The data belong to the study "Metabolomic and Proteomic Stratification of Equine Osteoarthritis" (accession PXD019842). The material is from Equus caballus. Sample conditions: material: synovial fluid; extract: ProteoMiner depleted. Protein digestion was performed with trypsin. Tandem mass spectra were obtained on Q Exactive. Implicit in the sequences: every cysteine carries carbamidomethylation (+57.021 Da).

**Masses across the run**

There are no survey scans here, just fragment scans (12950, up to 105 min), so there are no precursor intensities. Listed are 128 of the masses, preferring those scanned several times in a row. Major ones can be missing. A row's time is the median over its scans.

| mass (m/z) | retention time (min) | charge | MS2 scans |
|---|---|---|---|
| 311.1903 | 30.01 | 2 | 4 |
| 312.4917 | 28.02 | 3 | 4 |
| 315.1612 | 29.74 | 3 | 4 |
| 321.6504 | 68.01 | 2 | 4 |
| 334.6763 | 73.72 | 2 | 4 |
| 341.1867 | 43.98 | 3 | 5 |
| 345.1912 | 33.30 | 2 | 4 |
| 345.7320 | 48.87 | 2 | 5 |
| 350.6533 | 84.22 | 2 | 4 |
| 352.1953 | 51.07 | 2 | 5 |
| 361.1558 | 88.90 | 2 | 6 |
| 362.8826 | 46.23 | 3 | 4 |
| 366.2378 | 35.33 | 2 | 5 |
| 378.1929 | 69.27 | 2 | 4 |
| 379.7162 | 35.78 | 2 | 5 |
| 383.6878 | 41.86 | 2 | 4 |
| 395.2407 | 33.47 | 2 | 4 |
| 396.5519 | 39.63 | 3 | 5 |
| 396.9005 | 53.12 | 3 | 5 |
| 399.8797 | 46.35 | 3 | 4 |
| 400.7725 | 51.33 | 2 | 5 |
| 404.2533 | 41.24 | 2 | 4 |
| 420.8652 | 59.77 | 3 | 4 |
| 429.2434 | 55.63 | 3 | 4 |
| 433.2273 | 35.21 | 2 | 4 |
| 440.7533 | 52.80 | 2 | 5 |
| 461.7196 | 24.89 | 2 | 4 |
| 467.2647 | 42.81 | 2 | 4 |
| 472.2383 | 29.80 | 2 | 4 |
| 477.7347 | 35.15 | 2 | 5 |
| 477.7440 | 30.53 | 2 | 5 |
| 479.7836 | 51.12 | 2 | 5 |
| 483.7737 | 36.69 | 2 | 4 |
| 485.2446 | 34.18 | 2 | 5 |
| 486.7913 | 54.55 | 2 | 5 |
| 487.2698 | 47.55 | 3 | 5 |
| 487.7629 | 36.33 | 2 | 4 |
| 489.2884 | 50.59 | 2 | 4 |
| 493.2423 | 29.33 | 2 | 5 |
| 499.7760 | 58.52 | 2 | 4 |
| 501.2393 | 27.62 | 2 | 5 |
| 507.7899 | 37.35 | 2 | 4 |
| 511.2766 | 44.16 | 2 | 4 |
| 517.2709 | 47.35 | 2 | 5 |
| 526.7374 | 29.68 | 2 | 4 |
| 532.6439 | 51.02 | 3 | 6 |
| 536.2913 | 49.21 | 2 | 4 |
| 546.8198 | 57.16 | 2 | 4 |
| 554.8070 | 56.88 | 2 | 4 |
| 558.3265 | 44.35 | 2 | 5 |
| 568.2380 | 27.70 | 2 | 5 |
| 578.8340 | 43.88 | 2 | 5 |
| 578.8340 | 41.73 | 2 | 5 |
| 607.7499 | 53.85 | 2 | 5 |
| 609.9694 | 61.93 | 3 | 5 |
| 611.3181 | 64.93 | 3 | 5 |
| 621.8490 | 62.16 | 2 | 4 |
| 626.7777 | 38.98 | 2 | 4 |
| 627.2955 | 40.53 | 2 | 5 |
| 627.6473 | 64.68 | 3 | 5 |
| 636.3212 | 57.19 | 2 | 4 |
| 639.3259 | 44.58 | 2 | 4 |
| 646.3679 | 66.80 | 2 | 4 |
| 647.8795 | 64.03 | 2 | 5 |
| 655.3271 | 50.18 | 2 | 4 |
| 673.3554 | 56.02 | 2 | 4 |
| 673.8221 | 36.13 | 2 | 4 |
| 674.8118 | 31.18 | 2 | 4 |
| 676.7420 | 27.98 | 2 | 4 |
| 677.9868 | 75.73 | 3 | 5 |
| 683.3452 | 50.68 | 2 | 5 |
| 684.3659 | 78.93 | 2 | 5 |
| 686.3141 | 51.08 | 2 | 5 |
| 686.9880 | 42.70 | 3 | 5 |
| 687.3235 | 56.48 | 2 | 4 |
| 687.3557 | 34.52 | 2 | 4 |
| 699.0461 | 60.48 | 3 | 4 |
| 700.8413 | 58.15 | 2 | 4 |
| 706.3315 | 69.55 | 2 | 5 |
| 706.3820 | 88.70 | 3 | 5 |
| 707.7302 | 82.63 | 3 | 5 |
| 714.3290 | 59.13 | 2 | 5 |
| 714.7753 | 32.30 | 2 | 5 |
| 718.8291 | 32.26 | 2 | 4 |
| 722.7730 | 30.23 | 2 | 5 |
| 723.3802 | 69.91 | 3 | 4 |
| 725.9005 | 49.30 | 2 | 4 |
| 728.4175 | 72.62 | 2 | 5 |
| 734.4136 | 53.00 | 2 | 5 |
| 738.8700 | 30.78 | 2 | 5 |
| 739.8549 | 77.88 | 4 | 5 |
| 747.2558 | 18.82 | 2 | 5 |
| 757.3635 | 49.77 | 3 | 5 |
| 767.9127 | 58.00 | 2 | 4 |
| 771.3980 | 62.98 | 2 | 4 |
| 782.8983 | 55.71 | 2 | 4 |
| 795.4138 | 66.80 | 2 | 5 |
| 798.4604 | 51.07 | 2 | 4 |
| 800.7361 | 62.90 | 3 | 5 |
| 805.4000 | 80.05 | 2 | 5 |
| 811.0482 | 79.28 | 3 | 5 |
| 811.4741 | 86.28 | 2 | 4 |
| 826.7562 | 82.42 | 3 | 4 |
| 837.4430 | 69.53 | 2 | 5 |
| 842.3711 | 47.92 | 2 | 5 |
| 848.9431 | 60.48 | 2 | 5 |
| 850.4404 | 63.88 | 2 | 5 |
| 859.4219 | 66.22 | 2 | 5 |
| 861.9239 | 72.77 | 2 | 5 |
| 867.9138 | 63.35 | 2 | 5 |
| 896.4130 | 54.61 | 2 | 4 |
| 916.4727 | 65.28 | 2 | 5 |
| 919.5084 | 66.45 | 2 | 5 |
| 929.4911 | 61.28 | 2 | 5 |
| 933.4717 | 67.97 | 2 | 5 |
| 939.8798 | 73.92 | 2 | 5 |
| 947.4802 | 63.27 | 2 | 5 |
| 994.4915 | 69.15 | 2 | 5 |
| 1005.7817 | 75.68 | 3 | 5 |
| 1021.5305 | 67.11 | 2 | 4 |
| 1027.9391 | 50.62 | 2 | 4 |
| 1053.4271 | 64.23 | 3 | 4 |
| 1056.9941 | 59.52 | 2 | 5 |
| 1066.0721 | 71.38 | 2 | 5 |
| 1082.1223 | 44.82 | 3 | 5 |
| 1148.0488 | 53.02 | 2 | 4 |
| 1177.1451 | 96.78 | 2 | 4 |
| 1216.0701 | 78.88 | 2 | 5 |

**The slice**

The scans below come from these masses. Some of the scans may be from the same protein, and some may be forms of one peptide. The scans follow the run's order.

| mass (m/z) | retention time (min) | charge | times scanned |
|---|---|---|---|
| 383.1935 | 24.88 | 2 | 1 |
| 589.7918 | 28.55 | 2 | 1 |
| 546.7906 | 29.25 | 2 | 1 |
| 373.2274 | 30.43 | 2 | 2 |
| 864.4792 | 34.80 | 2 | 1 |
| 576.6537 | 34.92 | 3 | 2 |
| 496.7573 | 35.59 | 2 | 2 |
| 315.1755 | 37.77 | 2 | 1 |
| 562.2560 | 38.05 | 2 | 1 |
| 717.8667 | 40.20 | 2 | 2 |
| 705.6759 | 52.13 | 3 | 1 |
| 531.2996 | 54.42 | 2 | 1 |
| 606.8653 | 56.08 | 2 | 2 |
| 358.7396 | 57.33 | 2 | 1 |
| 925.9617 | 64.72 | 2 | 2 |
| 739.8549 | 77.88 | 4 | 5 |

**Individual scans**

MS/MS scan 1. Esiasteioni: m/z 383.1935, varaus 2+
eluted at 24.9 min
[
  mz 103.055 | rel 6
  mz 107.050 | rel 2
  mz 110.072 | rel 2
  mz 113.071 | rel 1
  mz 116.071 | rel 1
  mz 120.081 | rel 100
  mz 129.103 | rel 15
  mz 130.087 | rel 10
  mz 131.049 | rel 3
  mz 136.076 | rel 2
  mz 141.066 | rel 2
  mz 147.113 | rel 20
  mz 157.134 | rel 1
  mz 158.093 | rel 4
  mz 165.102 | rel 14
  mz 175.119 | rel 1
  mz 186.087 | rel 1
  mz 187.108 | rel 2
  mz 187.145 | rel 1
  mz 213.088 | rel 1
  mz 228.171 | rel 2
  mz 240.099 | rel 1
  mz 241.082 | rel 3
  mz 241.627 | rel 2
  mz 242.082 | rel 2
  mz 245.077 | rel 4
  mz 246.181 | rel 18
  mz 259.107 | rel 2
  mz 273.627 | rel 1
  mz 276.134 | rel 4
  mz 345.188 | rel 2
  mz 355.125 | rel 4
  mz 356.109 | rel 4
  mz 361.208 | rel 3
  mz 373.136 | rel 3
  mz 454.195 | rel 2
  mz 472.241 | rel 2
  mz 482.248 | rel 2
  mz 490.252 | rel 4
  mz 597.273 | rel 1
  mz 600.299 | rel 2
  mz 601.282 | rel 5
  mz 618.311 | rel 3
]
Identified fragments: {"120.081": "F immonium", "129.103": "y(1)-H2O", "130.087": "y(1)-NH3", "147.113": "y(1)", "228.171": "y(2)-H2O", "245.077": "int ED", "246.181": "y(2)", "276.134": "b(3)", "361.208": "y(3)", "472.241": "y(4)-H2O", "490.252": "y(4)"}
Best candidate: GFAEDVK
Conf.: 80%
Not ruled out: FGAEDVK, 10%
Two adjacent residues could be the other way round.
Source protein: Hexosaminidase D (HEXD, A0A9L0R535), if the peptide is right

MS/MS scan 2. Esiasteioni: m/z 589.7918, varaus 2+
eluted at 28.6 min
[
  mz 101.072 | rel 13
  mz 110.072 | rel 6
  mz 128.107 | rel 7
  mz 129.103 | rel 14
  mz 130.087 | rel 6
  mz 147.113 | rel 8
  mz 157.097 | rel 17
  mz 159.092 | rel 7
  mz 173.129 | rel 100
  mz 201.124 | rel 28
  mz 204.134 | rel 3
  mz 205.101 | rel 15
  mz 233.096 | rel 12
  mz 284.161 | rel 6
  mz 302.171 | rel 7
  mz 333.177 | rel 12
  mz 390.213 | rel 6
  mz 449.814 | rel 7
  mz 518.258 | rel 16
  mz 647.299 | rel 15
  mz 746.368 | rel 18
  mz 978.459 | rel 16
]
Identified fragments: {"101.072": "Q immonium", "129.103": "y(1)-H2O", "130.087": "y(1)-NH3", "147.113": "y(1)", "173.129": "a(2)", "201.124": "b(2)", "205.101": "int TM-CO", "233.096": "int TM", "284.161": "b(3)-H2O", "302.171": "b(3)", "333.177": "y(3)", "518.258": "y(5)", "647.299": "y(6)", "746.368": "y(7)", "978.459": "y(9)"}
Best candidate: TVTMVEGQGEK
Conf.: 99%
Source protein: Complement factor properdin (CFP, F6SP74)

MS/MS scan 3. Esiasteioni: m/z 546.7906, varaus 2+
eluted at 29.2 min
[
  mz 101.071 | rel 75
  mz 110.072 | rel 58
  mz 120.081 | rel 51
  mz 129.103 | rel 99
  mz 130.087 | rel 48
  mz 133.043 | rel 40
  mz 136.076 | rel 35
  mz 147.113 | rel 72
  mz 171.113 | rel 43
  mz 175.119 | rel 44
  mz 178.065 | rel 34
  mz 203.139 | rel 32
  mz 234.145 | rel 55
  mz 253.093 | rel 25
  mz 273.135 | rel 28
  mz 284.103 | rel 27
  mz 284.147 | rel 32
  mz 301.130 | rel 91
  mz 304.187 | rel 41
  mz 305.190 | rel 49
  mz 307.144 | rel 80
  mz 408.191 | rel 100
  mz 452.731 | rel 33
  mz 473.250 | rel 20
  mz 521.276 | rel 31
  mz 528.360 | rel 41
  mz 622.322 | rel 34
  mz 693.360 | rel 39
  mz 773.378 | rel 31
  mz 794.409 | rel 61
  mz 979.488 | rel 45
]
Identified fragments: {"101.071": "Q immonium", "129.103": "y(1)-H2O", "130.087": "y(1)-NH3", "133.043": "C(cam) immonium", "147.113": "y(1)", "171.113": "b(2)", "307.144": "y(2)", "408.191": "y(3)", "452.731": "y(8)-H2O^2", "521.276": "y(4)", "622.322": "y(5)", "693.360": "y(6)", "794.409": "y(7)", "979.488": "y(9)"}
Best candidate: LGQTATITCK
Conf.: 99%
Source protein: Immmunoglobulin lambda light chain variable region (IGL, A0A0A1E3V9)

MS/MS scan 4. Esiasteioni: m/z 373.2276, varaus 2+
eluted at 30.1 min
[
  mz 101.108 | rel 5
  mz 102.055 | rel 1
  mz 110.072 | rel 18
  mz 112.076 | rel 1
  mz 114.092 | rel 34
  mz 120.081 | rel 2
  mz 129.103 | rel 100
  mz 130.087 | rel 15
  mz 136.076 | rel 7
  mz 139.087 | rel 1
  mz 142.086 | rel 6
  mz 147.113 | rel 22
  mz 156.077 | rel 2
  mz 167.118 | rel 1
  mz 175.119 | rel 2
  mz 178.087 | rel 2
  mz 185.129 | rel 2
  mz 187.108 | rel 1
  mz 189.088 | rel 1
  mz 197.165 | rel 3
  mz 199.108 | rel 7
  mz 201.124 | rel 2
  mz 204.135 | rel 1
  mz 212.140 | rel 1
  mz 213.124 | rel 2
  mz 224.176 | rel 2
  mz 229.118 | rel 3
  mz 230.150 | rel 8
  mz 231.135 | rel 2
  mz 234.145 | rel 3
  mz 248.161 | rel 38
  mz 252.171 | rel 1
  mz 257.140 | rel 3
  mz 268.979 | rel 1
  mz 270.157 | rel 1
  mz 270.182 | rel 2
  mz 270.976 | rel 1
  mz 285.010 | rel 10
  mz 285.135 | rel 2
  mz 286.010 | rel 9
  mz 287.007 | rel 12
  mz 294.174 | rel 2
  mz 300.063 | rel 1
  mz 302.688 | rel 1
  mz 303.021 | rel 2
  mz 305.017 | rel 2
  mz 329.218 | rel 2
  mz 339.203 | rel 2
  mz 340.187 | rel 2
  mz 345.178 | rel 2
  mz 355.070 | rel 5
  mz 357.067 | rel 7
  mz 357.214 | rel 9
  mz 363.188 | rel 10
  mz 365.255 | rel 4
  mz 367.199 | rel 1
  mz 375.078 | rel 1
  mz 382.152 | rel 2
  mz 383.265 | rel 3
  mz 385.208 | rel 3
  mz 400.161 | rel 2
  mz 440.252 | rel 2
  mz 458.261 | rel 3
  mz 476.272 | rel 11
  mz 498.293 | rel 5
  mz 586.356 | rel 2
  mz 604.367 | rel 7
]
Identified fragments: {"101.108": "K immonium", "129.103": "a(2)", "130.087": "y(1)-NH3", "139.087": "b(2)-H2O", "147.113": "y(1)", "201.124": "int LD-CO", "229.118": "int LD", "230.150": "y(2)-H2O", "231.135": "y(2)-NH3", "248.161": "y(2)", "252.171": "b(3)-H2O", "270.182": "b(3)", "345.178": "y(3)-H2O", "363.188": "y(3)", "365.255": "b(4)-H2O", "383.265": "b(4)", "458.261": "y(4)-H2O", "476.272": "y(4)", "498.293": "b(5)"}
Best candidate: GVLLDTK
Conf.: 90%
Source protein: TNF receptor associated factor 2 (C8G, F6Y0C1)

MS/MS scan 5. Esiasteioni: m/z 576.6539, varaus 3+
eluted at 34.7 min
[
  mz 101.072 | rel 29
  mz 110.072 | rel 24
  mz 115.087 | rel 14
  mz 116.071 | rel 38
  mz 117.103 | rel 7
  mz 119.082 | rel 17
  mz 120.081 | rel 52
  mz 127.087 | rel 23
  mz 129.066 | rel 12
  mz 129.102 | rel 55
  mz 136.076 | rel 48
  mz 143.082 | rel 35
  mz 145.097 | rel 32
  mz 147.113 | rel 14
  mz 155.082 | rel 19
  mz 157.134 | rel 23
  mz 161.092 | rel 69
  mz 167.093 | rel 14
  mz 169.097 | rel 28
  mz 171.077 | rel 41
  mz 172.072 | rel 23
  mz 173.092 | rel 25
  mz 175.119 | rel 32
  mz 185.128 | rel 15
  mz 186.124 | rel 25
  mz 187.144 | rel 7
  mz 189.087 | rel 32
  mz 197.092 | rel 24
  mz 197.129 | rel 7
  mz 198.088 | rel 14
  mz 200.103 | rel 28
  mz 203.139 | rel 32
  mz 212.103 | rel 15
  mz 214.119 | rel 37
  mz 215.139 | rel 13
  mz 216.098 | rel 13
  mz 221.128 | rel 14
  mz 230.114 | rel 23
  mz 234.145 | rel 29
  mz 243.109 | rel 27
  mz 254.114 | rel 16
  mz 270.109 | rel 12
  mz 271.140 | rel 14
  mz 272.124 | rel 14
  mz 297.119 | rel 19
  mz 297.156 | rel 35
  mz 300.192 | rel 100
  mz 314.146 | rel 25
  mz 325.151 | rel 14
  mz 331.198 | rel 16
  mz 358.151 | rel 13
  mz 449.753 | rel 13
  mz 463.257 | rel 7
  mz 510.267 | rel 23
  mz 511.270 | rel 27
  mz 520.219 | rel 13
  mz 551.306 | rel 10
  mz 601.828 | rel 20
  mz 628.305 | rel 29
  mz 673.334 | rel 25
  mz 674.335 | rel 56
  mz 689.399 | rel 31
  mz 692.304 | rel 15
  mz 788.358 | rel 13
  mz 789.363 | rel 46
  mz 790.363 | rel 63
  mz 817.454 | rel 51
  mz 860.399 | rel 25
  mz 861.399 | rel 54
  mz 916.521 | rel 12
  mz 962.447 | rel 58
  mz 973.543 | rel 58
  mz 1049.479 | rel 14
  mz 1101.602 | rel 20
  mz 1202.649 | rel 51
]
Identified fragments: {"101.072": "Q immonium", "129.102": "y(1)-H2O", "147.113": "y(1)", "186.124": "a(2)", "197.092": "b(2)-NH3", "200.103": "int GAA", "214.119": "b(2)", "234.145": "y(2)", "243.109": "int NGA", "254.114": "b(3)-NH3", "271.140": "b(3)", "314.146": "int NGAA", "325.151": "b(4)-NH3", "331.198": "y(3)", "551.306": "y(10)^2", "601.828": "y(11)^2", "689.399": "y(6)", "817.454": "y(7)", "916.521": "y(8)", "973.543": "y(9)", "1101.602": "y(10)", "1202.649": "y(11)"}
Best candidate: VNGAAITQGVQTTRPSK
Conf.: 99%
Source protein: Immmunoglobulin lambda light chain variable region (IGL, A0A0A1E487)

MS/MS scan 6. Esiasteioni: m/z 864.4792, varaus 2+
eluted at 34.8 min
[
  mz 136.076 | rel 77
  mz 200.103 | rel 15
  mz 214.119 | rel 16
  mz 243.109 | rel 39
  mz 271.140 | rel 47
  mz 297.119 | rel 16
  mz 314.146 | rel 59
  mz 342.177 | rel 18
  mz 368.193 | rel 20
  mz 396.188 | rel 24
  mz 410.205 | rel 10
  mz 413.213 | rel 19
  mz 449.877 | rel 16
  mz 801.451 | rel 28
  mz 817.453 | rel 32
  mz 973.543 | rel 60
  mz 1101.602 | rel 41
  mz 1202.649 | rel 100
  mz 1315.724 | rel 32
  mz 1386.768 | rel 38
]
Same neutral mass as scan 5, in a different charge state and at about the same time. The peaks in common include scan 5's b(2), b(3), y(7), y(9), y(10) and y(11).
Identified fragments: {"200.103": "int GAA", "214.119": "b(2)", "243.109": "int NGA", "271.140": "b(3)", "314.146": "int NGAA", "342.177": "b(4)", "396.188": "b(5)-NH3", "413.213": "b(5)", "817.453": "y(7)", "973.543": "y(9)", "1101.602": "y(10)", "1202.649": "y(11)", "1315.724": "y(12)", "1386.768": "y(13)"}
Best candidate: VNGAAITQGVQTTRPSK
Conf.: 99%
Source protein: Immmunoglobulin lambda light chain variable region (IGL, A0A0A1E487)

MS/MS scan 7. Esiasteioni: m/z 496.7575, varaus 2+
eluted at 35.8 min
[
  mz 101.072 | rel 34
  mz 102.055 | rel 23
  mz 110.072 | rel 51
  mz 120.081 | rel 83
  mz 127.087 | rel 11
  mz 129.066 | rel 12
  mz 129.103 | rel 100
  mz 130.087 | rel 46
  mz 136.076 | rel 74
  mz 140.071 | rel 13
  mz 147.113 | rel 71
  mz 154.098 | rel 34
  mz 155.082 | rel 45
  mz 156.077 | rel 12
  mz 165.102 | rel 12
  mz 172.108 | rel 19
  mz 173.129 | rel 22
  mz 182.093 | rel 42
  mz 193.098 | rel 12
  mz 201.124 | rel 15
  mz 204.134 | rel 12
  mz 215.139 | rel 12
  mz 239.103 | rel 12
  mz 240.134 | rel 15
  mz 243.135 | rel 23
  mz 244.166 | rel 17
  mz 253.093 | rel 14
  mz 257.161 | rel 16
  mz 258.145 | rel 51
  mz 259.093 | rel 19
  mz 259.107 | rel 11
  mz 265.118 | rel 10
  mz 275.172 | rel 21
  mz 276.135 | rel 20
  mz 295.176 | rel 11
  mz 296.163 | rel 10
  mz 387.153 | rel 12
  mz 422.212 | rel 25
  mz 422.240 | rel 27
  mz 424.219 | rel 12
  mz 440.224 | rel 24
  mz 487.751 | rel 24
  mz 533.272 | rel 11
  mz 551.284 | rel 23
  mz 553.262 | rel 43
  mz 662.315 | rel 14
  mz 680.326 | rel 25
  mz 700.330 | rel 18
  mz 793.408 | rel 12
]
Identified fragments: {"101.072": "a(1)", "102.055": "E immonium", "120.081": "F immonium", "129.103": "y(1)-H2O", "130.087": "y(1)-NH3", "147.113": "y(1)", "172.108": "a(2)", "182.093": "b(2)-H2O", "215.139": "int LE-CO", "243.135": "int LE", "257.161": "y(2)-H2O", "258.145": "y(2)-NH3", "259.093": "int EE", "275.172": "y(2)", "276.135": "int FQ", "295.176": "b(3)-H2O", "296.163": "b(3)-NH3", "422.240": "y(3)", "424.219": "b(4)-H2O", "487.751": "p-H2O^2", "533.272": "y(4)-H2O", "551.284": "y(4)", "553.262": "b(5)-H2O", "662.315": "y(5)-H2O", "680.326": "y(5)", "700.330": "b(6)-H2O", "793.408": "y(6)"}
Best candidate: QALEEFQK
Conf.: 99%
Source protein: Complement component C8 beta chain (C8B, A0A3Q2LBD1)

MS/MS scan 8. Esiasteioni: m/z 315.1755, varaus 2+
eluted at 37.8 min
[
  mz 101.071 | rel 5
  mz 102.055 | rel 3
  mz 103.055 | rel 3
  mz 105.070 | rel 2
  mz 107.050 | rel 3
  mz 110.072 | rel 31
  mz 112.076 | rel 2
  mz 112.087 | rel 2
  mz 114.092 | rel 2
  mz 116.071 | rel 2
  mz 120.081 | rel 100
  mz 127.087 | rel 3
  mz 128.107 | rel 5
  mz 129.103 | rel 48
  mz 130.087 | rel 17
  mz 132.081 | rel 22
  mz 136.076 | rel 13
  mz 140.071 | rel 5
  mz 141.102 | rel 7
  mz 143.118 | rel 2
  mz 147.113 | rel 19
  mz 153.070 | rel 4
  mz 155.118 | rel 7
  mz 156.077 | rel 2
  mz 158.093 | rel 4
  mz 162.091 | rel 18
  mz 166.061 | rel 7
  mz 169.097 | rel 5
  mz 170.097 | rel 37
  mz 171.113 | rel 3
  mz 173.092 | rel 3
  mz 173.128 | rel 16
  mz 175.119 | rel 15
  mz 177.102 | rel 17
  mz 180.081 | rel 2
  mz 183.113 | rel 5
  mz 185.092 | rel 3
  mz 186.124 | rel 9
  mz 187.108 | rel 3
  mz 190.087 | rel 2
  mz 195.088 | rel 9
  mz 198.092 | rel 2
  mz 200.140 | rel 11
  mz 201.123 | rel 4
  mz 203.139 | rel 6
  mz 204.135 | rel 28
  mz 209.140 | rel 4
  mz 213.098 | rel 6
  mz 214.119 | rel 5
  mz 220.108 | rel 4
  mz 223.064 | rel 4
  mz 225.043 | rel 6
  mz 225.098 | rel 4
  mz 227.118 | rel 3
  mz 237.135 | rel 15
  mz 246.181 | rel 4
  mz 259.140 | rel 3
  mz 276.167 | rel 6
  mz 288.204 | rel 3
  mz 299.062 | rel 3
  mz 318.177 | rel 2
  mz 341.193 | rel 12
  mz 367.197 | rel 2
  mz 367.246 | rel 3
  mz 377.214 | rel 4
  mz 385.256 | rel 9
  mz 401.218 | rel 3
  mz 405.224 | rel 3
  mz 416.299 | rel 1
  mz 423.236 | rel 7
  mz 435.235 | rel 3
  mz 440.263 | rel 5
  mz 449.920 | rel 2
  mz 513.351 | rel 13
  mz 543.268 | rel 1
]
Identified fragments: nothing assigned
Best candidate: no confident match

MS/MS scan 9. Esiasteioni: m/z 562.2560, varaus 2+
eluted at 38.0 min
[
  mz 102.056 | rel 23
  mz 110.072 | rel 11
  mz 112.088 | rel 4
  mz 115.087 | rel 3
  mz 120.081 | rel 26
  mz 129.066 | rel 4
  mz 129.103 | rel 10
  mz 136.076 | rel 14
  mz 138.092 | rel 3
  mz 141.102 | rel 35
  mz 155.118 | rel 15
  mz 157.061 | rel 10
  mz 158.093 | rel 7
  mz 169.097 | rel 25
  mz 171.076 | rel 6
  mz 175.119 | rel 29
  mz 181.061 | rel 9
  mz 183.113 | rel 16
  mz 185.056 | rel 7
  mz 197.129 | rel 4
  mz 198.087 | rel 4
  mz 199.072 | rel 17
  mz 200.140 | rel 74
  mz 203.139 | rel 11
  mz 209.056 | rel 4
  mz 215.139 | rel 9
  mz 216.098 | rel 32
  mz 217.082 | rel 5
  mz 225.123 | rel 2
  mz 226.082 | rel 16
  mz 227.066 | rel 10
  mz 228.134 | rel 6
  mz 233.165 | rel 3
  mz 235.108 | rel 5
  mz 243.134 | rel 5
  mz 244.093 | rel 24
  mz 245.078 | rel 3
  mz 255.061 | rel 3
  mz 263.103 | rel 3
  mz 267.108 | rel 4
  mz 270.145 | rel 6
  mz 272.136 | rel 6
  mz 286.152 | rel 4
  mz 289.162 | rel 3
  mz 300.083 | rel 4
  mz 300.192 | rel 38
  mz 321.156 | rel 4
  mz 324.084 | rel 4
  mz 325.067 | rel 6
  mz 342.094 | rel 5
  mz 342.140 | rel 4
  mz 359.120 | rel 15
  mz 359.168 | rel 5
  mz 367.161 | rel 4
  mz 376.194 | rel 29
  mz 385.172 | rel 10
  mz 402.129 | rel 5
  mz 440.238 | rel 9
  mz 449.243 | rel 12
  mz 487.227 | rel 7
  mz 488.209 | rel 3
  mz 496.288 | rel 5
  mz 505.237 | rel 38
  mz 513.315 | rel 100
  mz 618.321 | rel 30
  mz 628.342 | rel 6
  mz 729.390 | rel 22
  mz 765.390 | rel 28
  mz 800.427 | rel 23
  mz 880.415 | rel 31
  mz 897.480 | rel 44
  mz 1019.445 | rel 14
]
Identified fragments: {"102.056": "E immonium", "112.088": "R-NH3 immonium", "120.081": "F immonium", "158.093": "y(1)-NH3", "175.119": "y(1)", "216.098": "a(2)", "226.082": "b(2)-H2O", "227.066": "b(2)-NH3", "244.093": "b(2)", "272.136": "y(2)-NH3", "289.162": "y(2)", "342.094": "b(3)-NH3", "359.120": "b(3)", "359.168": "y(3)-NH3", "376.194": "y(3)", "487.227": "y(4)-H2O", "488.209": "y(4)-NH3", "505.237": "y(4)", "618.321": "y(5)", "765.390": "y(6)", "880.415": "y(7)"}
Best candidate: NEDFLESNR
Conf.: 99%
Source protein: Ceruloplasmin (CP, F6PQ46)

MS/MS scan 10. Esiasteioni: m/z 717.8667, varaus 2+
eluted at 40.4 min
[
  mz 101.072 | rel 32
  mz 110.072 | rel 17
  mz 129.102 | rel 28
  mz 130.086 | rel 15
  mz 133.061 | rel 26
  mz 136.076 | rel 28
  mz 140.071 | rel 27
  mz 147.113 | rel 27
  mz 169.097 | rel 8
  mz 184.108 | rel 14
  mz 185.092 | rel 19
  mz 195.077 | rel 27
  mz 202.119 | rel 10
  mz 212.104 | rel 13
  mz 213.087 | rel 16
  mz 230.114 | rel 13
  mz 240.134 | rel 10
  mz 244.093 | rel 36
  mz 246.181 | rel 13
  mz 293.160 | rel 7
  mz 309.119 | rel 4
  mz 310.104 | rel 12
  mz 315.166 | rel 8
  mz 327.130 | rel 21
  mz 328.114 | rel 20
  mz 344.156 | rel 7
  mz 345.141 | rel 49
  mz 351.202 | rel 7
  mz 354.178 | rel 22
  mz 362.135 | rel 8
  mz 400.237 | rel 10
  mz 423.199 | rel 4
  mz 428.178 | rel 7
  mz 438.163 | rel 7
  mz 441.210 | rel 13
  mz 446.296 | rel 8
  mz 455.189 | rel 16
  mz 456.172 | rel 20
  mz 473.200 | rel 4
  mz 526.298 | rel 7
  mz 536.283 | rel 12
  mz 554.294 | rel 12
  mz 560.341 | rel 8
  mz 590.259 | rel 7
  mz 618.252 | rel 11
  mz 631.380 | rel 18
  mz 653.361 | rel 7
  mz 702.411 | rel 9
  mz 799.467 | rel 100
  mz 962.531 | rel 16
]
Identified fragments: {"101.072": "a(1)", "129.102": "y(1)-H2O", "130.086": "y(1)-NH3", "136.076": "Y immonium", "147.113": "y(1)", "169.097": "int PA", "202.119": "a(2)", "212.104": "b(2)-H2O", "213.087": "b(2)-NH3", "230.114": "b(2)", "240.134": "int PAA", "244.093": "int DQ", "246.181": "y(2)", "315.166": "int NSL", "327.130": "b(3)-H2O", "328.114": "b(3)-NH3", "344.156": "int AANS", "345.141": "b(3)", "354.178": "int PAAN", "400.237": "y(8)^2", "441.210": "int PAANS", "446.296": "y(4)", "455.189": "b(4)-H2O", "456.172": "b(4)-NH3", "473.200": "b(4)", "554.294": "int PAANSL", "560.341": "y(5)", "618.252": "b(5)-H2O", "631.380": "y(6)", "702.411": "y(7)", "799.467": "y(8)", "962.531": "y(9)"}
Best candidate: QTDQYPAANSLVK
Conf.: 99%
Source protein: Adiponectin B (ADIB, A0A3B0ITF5)

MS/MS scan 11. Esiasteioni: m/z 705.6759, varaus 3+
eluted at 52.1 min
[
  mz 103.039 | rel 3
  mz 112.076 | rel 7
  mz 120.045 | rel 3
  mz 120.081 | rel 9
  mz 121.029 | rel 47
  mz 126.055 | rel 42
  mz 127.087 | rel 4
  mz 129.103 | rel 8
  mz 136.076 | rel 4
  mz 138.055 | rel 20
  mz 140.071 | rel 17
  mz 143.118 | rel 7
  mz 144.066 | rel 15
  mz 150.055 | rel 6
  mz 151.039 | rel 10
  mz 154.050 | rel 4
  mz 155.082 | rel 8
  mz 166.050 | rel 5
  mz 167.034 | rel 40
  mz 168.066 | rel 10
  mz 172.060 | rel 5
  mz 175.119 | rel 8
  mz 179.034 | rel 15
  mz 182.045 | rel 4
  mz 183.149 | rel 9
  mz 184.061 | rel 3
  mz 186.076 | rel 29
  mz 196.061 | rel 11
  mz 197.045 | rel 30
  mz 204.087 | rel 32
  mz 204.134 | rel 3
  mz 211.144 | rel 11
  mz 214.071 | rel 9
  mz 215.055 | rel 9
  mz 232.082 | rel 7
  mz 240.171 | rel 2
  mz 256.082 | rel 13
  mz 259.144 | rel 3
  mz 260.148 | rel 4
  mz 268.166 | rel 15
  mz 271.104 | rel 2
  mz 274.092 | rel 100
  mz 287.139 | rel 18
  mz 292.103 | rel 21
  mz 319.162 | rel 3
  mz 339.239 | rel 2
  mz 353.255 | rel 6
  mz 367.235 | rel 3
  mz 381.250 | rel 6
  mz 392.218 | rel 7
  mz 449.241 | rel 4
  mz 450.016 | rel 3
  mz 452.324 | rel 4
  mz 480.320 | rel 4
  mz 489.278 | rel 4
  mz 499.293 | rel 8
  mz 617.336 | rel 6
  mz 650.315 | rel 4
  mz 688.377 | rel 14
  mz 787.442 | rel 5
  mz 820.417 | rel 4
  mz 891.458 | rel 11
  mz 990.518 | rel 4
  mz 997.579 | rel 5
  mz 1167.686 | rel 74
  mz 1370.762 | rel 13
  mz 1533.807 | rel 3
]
Identified fragments: {"127.087": "int GP-CO", "138.055": "HexNAc fragment", "143.118": "a(2)", "144.066": "HexNAc fragment", "155.082": "int GP", "168.066": "HexNAc-2H2O", "175.119": "y(1)", "183.149": "int PL-CO", "186.076": "HexNAc-H2O", "204.087": "HexNAc", "211.144": "int PL", "240.171": "a(3)", "268.166": "b(3)", "274.092": "NeuAc-H2O", "292.103": "NeuAc", "353.255": "a(4)", "367.235": "int GPLV", "381.250": "b(4)", "452.324": "a(5)", "480.320": "b(5)", "489.278": "y(5)", "499.293": "y(10)^2", "617.336": "y(6)", "688.377": "y(7)", "787.442": "y(8)", "997.579": "y(10)", "1167.686": "Y0", "1370.762": "Y1"}
Best candidate: LGPLVAQAAT(O-HexNAc1Hex1NeuAc2)AR
Conf.: 90%
Source protein: Apolipoprotein E (APOE, F6VBP9)

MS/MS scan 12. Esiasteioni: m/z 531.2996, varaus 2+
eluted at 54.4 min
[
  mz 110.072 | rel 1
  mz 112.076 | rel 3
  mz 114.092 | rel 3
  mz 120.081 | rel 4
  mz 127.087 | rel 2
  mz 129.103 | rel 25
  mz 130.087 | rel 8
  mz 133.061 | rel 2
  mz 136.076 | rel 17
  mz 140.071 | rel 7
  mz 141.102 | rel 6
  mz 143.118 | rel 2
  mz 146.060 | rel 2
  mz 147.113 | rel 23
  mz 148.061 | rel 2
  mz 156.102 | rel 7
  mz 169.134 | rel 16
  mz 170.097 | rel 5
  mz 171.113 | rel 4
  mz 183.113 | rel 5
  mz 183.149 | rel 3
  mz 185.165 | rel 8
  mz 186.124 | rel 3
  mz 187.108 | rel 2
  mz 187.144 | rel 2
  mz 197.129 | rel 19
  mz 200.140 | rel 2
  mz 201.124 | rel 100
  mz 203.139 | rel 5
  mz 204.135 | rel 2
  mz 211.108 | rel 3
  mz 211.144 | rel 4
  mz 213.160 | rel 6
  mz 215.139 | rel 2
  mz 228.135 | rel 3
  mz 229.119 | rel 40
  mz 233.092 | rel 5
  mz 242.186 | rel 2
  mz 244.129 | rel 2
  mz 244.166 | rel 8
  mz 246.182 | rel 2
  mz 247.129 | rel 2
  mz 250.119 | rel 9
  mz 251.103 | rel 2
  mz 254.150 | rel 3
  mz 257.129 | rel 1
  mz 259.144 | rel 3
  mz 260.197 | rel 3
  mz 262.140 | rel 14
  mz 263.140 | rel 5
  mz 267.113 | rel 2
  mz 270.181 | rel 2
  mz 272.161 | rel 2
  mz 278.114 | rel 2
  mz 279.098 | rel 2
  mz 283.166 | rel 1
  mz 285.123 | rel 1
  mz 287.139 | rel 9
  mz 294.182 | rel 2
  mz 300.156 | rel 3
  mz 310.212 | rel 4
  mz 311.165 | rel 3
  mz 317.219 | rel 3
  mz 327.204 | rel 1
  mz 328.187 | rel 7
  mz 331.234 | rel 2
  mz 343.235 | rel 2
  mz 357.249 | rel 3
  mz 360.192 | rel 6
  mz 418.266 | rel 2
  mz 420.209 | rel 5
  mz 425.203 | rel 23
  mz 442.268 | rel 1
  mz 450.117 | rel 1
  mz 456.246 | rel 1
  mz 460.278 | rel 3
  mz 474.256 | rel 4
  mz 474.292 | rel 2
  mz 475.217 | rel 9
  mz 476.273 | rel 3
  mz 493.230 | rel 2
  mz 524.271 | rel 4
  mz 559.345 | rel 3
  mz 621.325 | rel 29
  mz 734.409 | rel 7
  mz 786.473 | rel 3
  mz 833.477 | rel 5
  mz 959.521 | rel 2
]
Identified fragments: {"129.103": "y(1)-H2O", "130.087": "y(1)-NH3", "136.076": "Y immonium", "147.113": "y(1)", "169.134": "int PV-CO", "183.149": "int LP-CO", "185.165": "int IV-CO", "197.129": "int PV", "201.124": "a(2)", "211.108": "b(2)-H2O", "211.144": "int LP", "213.160": "int IV", "229.119": "b(2)", "244.129": "y(2)-H2O", "251.103": "int YD-CO", "262.140": "y(2)", "263.140": "int VY", "279.098": "int YD", "310.212": "int VLP", "311.165": "y(5)^2", "328.187": "b(3)", "360.192": "int PVY", "425.203": "y(3)", "475.217": "int PVYD", "524.271": "y(4)", "621.325": "y(5)", "734.409": "y(6)", "833.477": "y(7)"}
Best candidate: DIVLPVYDK
Conf.: 99%
Source protein: Apolipoprotein B (APOB, A0A3Q2HRX3)
Apparently also in the isolation window: NYNLVEALK (2+), giving y(2) 260.197, b(2) 278.114, y(3) 331.234, y(4) 460.278, y(5) 559.345, y(7) 786.473

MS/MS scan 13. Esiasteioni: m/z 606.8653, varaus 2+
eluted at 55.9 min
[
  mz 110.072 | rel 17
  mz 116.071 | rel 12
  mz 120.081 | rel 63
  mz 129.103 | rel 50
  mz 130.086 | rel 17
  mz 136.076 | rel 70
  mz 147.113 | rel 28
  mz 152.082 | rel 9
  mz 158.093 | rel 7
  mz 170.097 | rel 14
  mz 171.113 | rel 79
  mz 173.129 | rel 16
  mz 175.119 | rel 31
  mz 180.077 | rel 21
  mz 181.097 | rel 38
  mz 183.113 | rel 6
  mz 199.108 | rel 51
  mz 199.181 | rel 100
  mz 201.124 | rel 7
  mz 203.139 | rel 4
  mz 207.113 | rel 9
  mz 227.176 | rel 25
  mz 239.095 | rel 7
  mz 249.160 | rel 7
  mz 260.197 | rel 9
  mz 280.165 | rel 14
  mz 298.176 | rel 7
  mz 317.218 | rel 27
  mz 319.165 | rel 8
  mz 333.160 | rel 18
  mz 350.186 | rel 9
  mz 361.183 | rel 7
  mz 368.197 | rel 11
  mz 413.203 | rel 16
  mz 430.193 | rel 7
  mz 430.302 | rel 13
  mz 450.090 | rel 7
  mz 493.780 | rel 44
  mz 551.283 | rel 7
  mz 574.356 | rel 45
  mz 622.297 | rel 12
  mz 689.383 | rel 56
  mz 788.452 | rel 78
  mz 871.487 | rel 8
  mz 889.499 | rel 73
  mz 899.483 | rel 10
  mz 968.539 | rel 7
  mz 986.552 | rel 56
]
Identified fragments: {"129.103": "y(1)-H2O", "130.086": "y(1)-NH3", "147.113": "y(1)", "171.113": "int LG", "173.129": "int TV-CO", "181.097": "int PT-H2O", "183.113": "int TV-H2O", "199.108": "int PT", "199.181": "a(2)", "201.124": "int TV", "227.176": "b(2)", "260.197": "y(2)", "280.165": "int PTV-H2O", "298.176": "int PTV", "317.218": "y(3)", "413.203": "int PTVD", "430.302": "y(4)", "493.780": "y(10)^2", "574.356": "y(6)", "689.383": "y(7)", "788.452": "y(8)", "871.487": "y(9)-H2O", "889.499": "y(9)", "968.539": "y(10)-H2O", "986.552": "y(10)"}
Best candidate: ILPTVDGSLGLK
Conf.: 99%
Source protein: BPI fold containing family A member 2 (BPIFA2, F7DU87)

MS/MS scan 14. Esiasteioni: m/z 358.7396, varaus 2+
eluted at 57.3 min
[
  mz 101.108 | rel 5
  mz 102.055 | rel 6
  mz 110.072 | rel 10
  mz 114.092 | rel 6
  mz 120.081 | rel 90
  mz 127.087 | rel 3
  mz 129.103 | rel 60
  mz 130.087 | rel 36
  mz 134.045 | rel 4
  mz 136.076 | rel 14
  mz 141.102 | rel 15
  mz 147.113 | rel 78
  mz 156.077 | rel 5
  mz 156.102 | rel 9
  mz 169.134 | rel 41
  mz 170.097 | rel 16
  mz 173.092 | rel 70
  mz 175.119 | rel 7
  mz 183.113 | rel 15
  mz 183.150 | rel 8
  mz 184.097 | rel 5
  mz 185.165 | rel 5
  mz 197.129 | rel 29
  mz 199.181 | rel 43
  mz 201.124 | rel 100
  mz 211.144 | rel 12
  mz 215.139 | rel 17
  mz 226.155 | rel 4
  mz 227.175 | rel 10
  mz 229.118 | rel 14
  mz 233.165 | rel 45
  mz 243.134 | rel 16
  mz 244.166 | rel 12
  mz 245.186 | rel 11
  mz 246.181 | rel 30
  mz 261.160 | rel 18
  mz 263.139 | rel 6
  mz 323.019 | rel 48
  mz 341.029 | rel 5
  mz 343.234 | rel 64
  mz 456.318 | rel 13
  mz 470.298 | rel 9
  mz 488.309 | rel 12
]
Identified fragments: nothing assigned
Best candidate: none found

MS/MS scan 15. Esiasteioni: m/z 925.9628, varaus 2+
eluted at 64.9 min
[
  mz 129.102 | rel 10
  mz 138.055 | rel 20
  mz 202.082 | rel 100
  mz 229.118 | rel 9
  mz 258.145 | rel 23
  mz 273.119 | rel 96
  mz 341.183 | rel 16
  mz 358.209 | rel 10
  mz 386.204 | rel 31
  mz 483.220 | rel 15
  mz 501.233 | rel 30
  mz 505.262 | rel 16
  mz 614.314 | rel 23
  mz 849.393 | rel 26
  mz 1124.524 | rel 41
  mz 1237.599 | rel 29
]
Identified fragments: {"129.102": "y(1)-H2O", "202.082": "b(2)", "229.118": "int LD", "258.145": "y(2)-NH3", "273.119": "b(3)", "358.209": "a(4)", "386.204": "b(4)", "483.220": "b(5)-H2O", "501.233": "b(5)", "505.262": "y(4)", "614.314": "b(6)", "849.393": "y(7)", "1124.524": "y(9)", "1237.599": "y(10)"}
Best candidate: SNALDIIFQTDQTEQK
Conf.: 99%
Source protein: Complement C1s subcomponent (C1S, A0A9L0SXE9)

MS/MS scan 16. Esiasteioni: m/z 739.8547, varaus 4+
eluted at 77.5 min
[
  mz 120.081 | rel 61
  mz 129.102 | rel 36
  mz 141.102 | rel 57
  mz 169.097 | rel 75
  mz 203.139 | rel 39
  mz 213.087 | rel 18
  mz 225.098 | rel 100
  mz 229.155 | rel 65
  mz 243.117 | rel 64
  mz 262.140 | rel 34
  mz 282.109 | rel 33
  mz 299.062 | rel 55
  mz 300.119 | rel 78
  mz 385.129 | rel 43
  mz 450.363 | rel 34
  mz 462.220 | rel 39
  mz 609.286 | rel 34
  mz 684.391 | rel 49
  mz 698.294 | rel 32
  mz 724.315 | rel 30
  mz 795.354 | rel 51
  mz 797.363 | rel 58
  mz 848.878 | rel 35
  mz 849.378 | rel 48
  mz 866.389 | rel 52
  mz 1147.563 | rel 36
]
Identified fragments: {"120.081": "F immonium", "129.102": "y(1)-H2O", "141.102": "int PA-CO", "169.097": "int PA", "225.098": "b(2)", "262.140": "y(2)", "282.109": "int PSD-H2O", "300.119": "int PSD", "385.129": "b(3)", "462.220": "y(4)", "609.286": "y(5)", "698.294": "b(6)", "724.315": "y(6)", "795.354": "y(7)", "797.363": "b(7)", "848.878": "b(15)^2", "849.378": "b(15)^2 13C", "866.389": "y(8)", "1147.563": "y(11)"}
Best candidate: SHCIAEVKEDDLPSDLPALAADFAEDK
Conf.: 90%
Source protein: Albumin (ALB, P35747)

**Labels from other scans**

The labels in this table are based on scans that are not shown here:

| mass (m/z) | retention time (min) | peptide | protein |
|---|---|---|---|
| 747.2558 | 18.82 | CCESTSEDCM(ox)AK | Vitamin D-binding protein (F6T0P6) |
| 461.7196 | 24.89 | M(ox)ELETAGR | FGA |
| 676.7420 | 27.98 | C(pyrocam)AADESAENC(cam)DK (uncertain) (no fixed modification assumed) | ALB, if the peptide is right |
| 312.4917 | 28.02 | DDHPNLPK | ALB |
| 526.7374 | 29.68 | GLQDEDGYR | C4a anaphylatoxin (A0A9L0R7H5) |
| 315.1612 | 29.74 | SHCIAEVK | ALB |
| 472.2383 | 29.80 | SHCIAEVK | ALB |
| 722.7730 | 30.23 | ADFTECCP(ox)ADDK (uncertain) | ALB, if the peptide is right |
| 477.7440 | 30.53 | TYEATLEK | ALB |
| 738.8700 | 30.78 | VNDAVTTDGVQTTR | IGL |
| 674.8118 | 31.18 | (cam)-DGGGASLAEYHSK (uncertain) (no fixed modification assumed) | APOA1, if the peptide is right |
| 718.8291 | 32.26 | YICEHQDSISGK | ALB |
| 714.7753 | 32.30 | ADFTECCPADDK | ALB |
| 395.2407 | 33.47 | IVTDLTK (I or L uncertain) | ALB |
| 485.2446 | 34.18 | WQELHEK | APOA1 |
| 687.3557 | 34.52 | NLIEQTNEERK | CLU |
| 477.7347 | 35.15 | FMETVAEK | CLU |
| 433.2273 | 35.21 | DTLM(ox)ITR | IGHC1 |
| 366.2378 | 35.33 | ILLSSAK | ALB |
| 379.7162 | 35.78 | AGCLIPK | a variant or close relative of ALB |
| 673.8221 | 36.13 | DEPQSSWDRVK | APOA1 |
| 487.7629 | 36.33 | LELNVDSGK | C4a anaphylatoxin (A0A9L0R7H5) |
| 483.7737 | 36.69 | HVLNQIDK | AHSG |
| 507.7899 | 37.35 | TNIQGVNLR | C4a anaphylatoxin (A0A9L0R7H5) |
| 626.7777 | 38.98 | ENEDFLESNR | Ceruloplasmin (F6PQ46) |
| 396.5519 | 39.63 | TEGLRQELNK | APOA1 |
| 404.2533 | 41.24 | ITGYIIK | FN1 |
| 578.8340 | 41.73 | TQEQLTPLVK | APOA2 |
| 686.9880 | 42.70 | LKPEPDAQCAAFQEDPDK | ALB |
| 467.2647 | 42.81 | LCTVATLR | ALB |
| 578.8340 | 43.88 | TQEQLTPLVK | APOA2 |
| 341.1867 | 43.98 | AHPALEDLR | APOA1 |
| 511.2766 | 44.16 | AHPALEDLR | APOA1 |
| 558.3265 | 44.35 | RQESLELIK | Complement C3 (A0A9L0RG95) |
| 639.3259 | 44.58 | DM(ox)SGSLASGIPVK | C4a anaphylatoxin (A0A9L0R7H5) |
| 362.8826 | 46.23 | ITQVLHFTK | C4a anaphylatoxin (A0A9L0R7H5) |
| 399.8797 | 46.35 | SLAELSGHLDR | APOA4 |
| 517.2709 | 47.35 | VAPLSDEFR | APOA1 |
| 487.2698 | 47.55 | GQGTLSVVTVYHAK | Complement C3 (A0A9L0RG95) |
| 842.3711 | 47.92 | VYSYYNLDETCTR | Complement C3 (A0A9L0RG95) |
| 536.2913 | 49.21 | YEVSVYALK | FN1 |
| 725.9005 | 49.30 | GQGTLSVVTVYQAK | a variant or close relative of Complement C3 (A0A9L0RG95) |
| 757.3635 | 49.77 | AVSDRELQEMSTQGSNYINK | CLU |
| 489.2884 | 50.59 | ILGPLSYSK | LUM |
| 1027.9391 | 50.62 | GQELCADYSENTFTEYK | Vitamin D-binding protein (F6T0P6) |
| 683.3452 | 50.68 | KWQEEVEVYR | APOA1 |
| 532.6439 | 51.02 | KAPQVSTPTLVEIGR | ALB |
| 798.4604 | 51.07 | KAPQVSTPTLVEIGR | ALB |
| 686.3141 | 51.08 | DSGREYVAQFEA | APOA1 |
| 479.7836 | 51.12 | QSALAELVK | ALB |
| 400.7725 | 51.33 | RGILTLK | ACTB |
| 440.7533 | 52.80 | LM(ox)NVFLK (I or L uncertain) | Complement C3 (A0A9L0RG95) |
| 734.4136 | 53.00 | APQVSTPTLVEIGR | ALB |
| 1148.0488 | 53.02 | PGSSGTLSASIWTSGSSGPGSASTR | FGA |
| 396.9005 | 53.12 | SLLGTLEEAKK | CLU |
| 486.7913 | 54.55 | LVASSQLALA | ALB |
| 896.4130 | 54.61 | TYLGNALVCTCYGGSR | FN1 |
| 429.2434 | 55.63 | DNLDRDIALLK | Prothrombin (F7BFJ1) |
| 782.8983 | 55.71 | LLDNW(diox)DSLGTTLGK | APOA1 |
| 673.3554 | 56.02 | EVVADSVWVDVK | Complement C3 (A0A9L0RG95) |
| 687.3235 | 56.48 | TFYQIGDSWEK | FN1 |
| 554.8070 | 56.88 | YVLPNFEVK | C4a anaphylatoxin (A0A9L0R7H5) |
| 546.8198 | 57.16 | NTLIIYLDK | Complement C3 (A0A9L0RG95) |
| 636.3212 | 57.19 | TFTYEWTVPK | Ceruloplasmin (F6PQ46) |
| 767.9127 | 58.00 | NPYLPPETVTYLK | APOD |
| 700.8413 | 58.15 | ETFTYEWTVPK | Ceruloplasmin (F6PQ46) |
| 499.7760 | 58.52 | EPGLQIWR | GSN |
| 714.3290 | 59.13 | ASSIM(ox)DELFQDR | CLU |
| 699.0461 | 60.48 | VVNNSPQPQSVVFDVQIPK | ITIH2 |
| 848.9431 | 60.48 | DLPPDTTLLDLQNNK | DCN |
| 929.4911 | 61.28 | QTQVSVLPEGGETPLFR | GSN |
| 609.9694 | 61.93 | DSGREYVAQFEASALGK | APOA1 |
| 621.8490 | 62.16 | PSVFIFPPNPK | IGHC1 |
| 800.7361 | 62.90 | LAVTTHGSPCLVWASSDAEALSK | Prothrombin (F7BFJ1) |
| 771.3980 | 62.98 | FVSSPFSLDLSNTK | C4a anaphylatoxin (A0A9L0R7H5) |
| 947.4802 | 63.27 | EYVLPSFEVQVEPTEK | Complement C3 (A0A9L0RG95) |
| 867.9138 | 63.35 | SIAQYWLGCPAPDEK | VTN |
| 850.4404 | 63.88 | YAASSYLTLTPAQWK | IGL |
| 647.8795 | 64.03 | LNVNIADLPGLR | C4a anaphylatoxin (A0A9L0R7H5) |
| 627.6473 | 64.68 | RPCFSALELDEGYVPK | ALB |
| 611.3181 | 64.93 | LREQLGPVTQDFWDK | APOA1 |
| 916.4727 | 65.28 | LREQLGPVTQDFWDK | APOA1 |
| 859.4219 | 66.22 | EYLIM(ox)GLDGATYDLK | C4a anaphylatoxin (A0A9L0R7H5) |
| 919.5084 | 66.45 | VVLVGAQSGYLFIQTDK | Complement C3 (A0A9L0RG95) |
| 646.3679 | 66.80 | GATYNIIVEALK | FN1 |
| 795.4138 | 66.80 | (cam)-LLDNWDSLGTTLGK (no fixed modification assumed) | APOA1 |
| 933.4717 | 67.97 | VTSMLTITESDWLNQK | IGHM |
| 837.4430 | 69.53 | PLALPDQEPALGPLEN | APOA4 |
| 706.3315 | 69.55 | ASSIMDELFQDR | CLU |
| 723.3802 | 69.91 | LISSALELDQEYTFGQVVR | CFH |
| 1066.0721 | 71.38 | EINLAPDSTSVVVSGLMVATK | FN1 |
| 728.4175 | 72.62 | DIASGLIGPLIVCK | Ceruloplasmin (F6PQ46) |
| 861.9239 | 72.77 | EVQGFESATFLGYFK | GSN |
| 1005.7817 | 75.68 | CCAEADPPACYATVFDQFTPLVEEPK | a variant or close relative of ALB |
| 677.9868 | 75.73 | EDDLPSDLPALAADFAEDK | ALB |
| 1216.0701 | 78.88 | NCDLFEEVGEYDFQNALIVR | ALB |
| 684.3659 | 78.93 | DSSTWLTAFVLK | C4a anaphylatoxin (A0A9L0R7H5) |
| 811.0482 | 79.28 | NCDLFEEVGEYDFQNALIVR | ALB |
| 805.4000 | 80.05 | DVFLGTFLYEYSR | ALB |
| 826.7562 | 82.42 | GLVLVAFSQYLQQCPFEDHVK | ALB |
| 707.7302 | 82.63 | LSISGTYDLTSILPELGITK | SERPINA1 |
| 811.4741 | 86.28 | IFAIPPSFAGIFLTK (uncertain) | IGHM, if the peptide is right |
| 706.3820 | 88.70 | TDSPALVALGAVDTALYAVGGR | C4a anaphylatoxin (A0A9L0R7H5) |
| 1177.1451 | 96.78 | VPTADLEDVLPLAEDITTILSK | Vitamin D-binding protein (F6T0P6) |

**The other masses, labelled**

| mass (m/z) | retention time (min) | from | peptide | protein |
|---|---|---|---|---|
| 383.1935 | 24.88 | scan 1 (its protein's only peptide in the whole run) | GFAEDVK (uncertain) | HEXD, if the peptide is right (rests on one peptide) |
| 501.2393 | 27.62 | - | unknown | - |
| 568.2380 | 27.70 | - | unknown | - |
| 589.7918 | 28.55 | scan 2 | TVTMVEGQGEK | CFP |
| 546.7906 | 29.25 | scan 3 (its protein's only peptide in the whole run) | LGQTATITCK | IGL (rests on one peptide) |
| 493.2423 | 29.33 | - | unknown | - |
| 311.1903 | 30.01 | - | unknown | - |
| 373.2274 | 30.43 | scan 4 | GVLLDTK | C8G |
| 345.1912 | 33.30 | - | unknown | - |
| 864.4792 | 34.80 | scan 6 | VNGAAITQGVQTTRPSK | IGL |
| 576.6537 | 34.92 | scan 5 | VNGAAITQGVQTTRPSK | IGL |
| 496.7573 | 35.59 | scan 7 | QALEEFQK | C8B |
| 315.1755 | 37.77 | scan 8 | unknown | - |
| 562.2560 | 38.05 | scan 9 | NEDFLESNR | Ceruloplasmin (F6PQ46) |
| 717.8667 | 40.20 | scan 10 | QTDQYPAANSLVK | ADIB |
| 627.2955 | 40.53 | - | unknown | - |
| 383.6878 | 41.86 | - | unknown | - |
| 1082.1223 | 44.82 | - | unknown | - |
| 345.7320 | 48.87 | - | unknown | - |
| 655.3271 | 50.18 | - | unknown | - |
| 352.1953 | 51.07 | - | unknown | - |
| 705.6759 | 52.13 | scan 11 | LGPLVAQAAT(O-HexNAc1Hex1NeuAc2)AR | APOE |
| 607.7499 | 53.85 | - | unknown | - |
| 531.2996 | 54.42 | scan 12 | DIVLPVYDK | APOB |
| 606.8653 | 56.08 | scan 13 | ILPTVDGSLGLK | BPIFA2 |
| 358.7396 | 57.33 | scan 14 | unknown | - |
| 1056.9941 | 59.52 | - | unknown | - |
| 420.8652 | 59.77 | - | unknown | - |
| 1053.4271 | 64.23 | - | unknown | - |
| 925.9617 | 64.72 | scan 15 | SNALDIIFQTDQTEQK | C1S |
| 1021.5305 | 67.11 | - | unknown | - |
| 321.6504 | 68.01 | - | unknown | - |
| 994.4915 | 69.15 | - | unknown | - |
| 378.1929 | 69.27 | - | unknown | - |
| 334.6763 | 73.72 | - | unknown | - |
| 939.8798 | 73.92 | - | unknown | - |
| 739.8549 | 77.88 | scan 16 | SHCIAEVKEDDLPSDLPALAADFAEDK | ALB |
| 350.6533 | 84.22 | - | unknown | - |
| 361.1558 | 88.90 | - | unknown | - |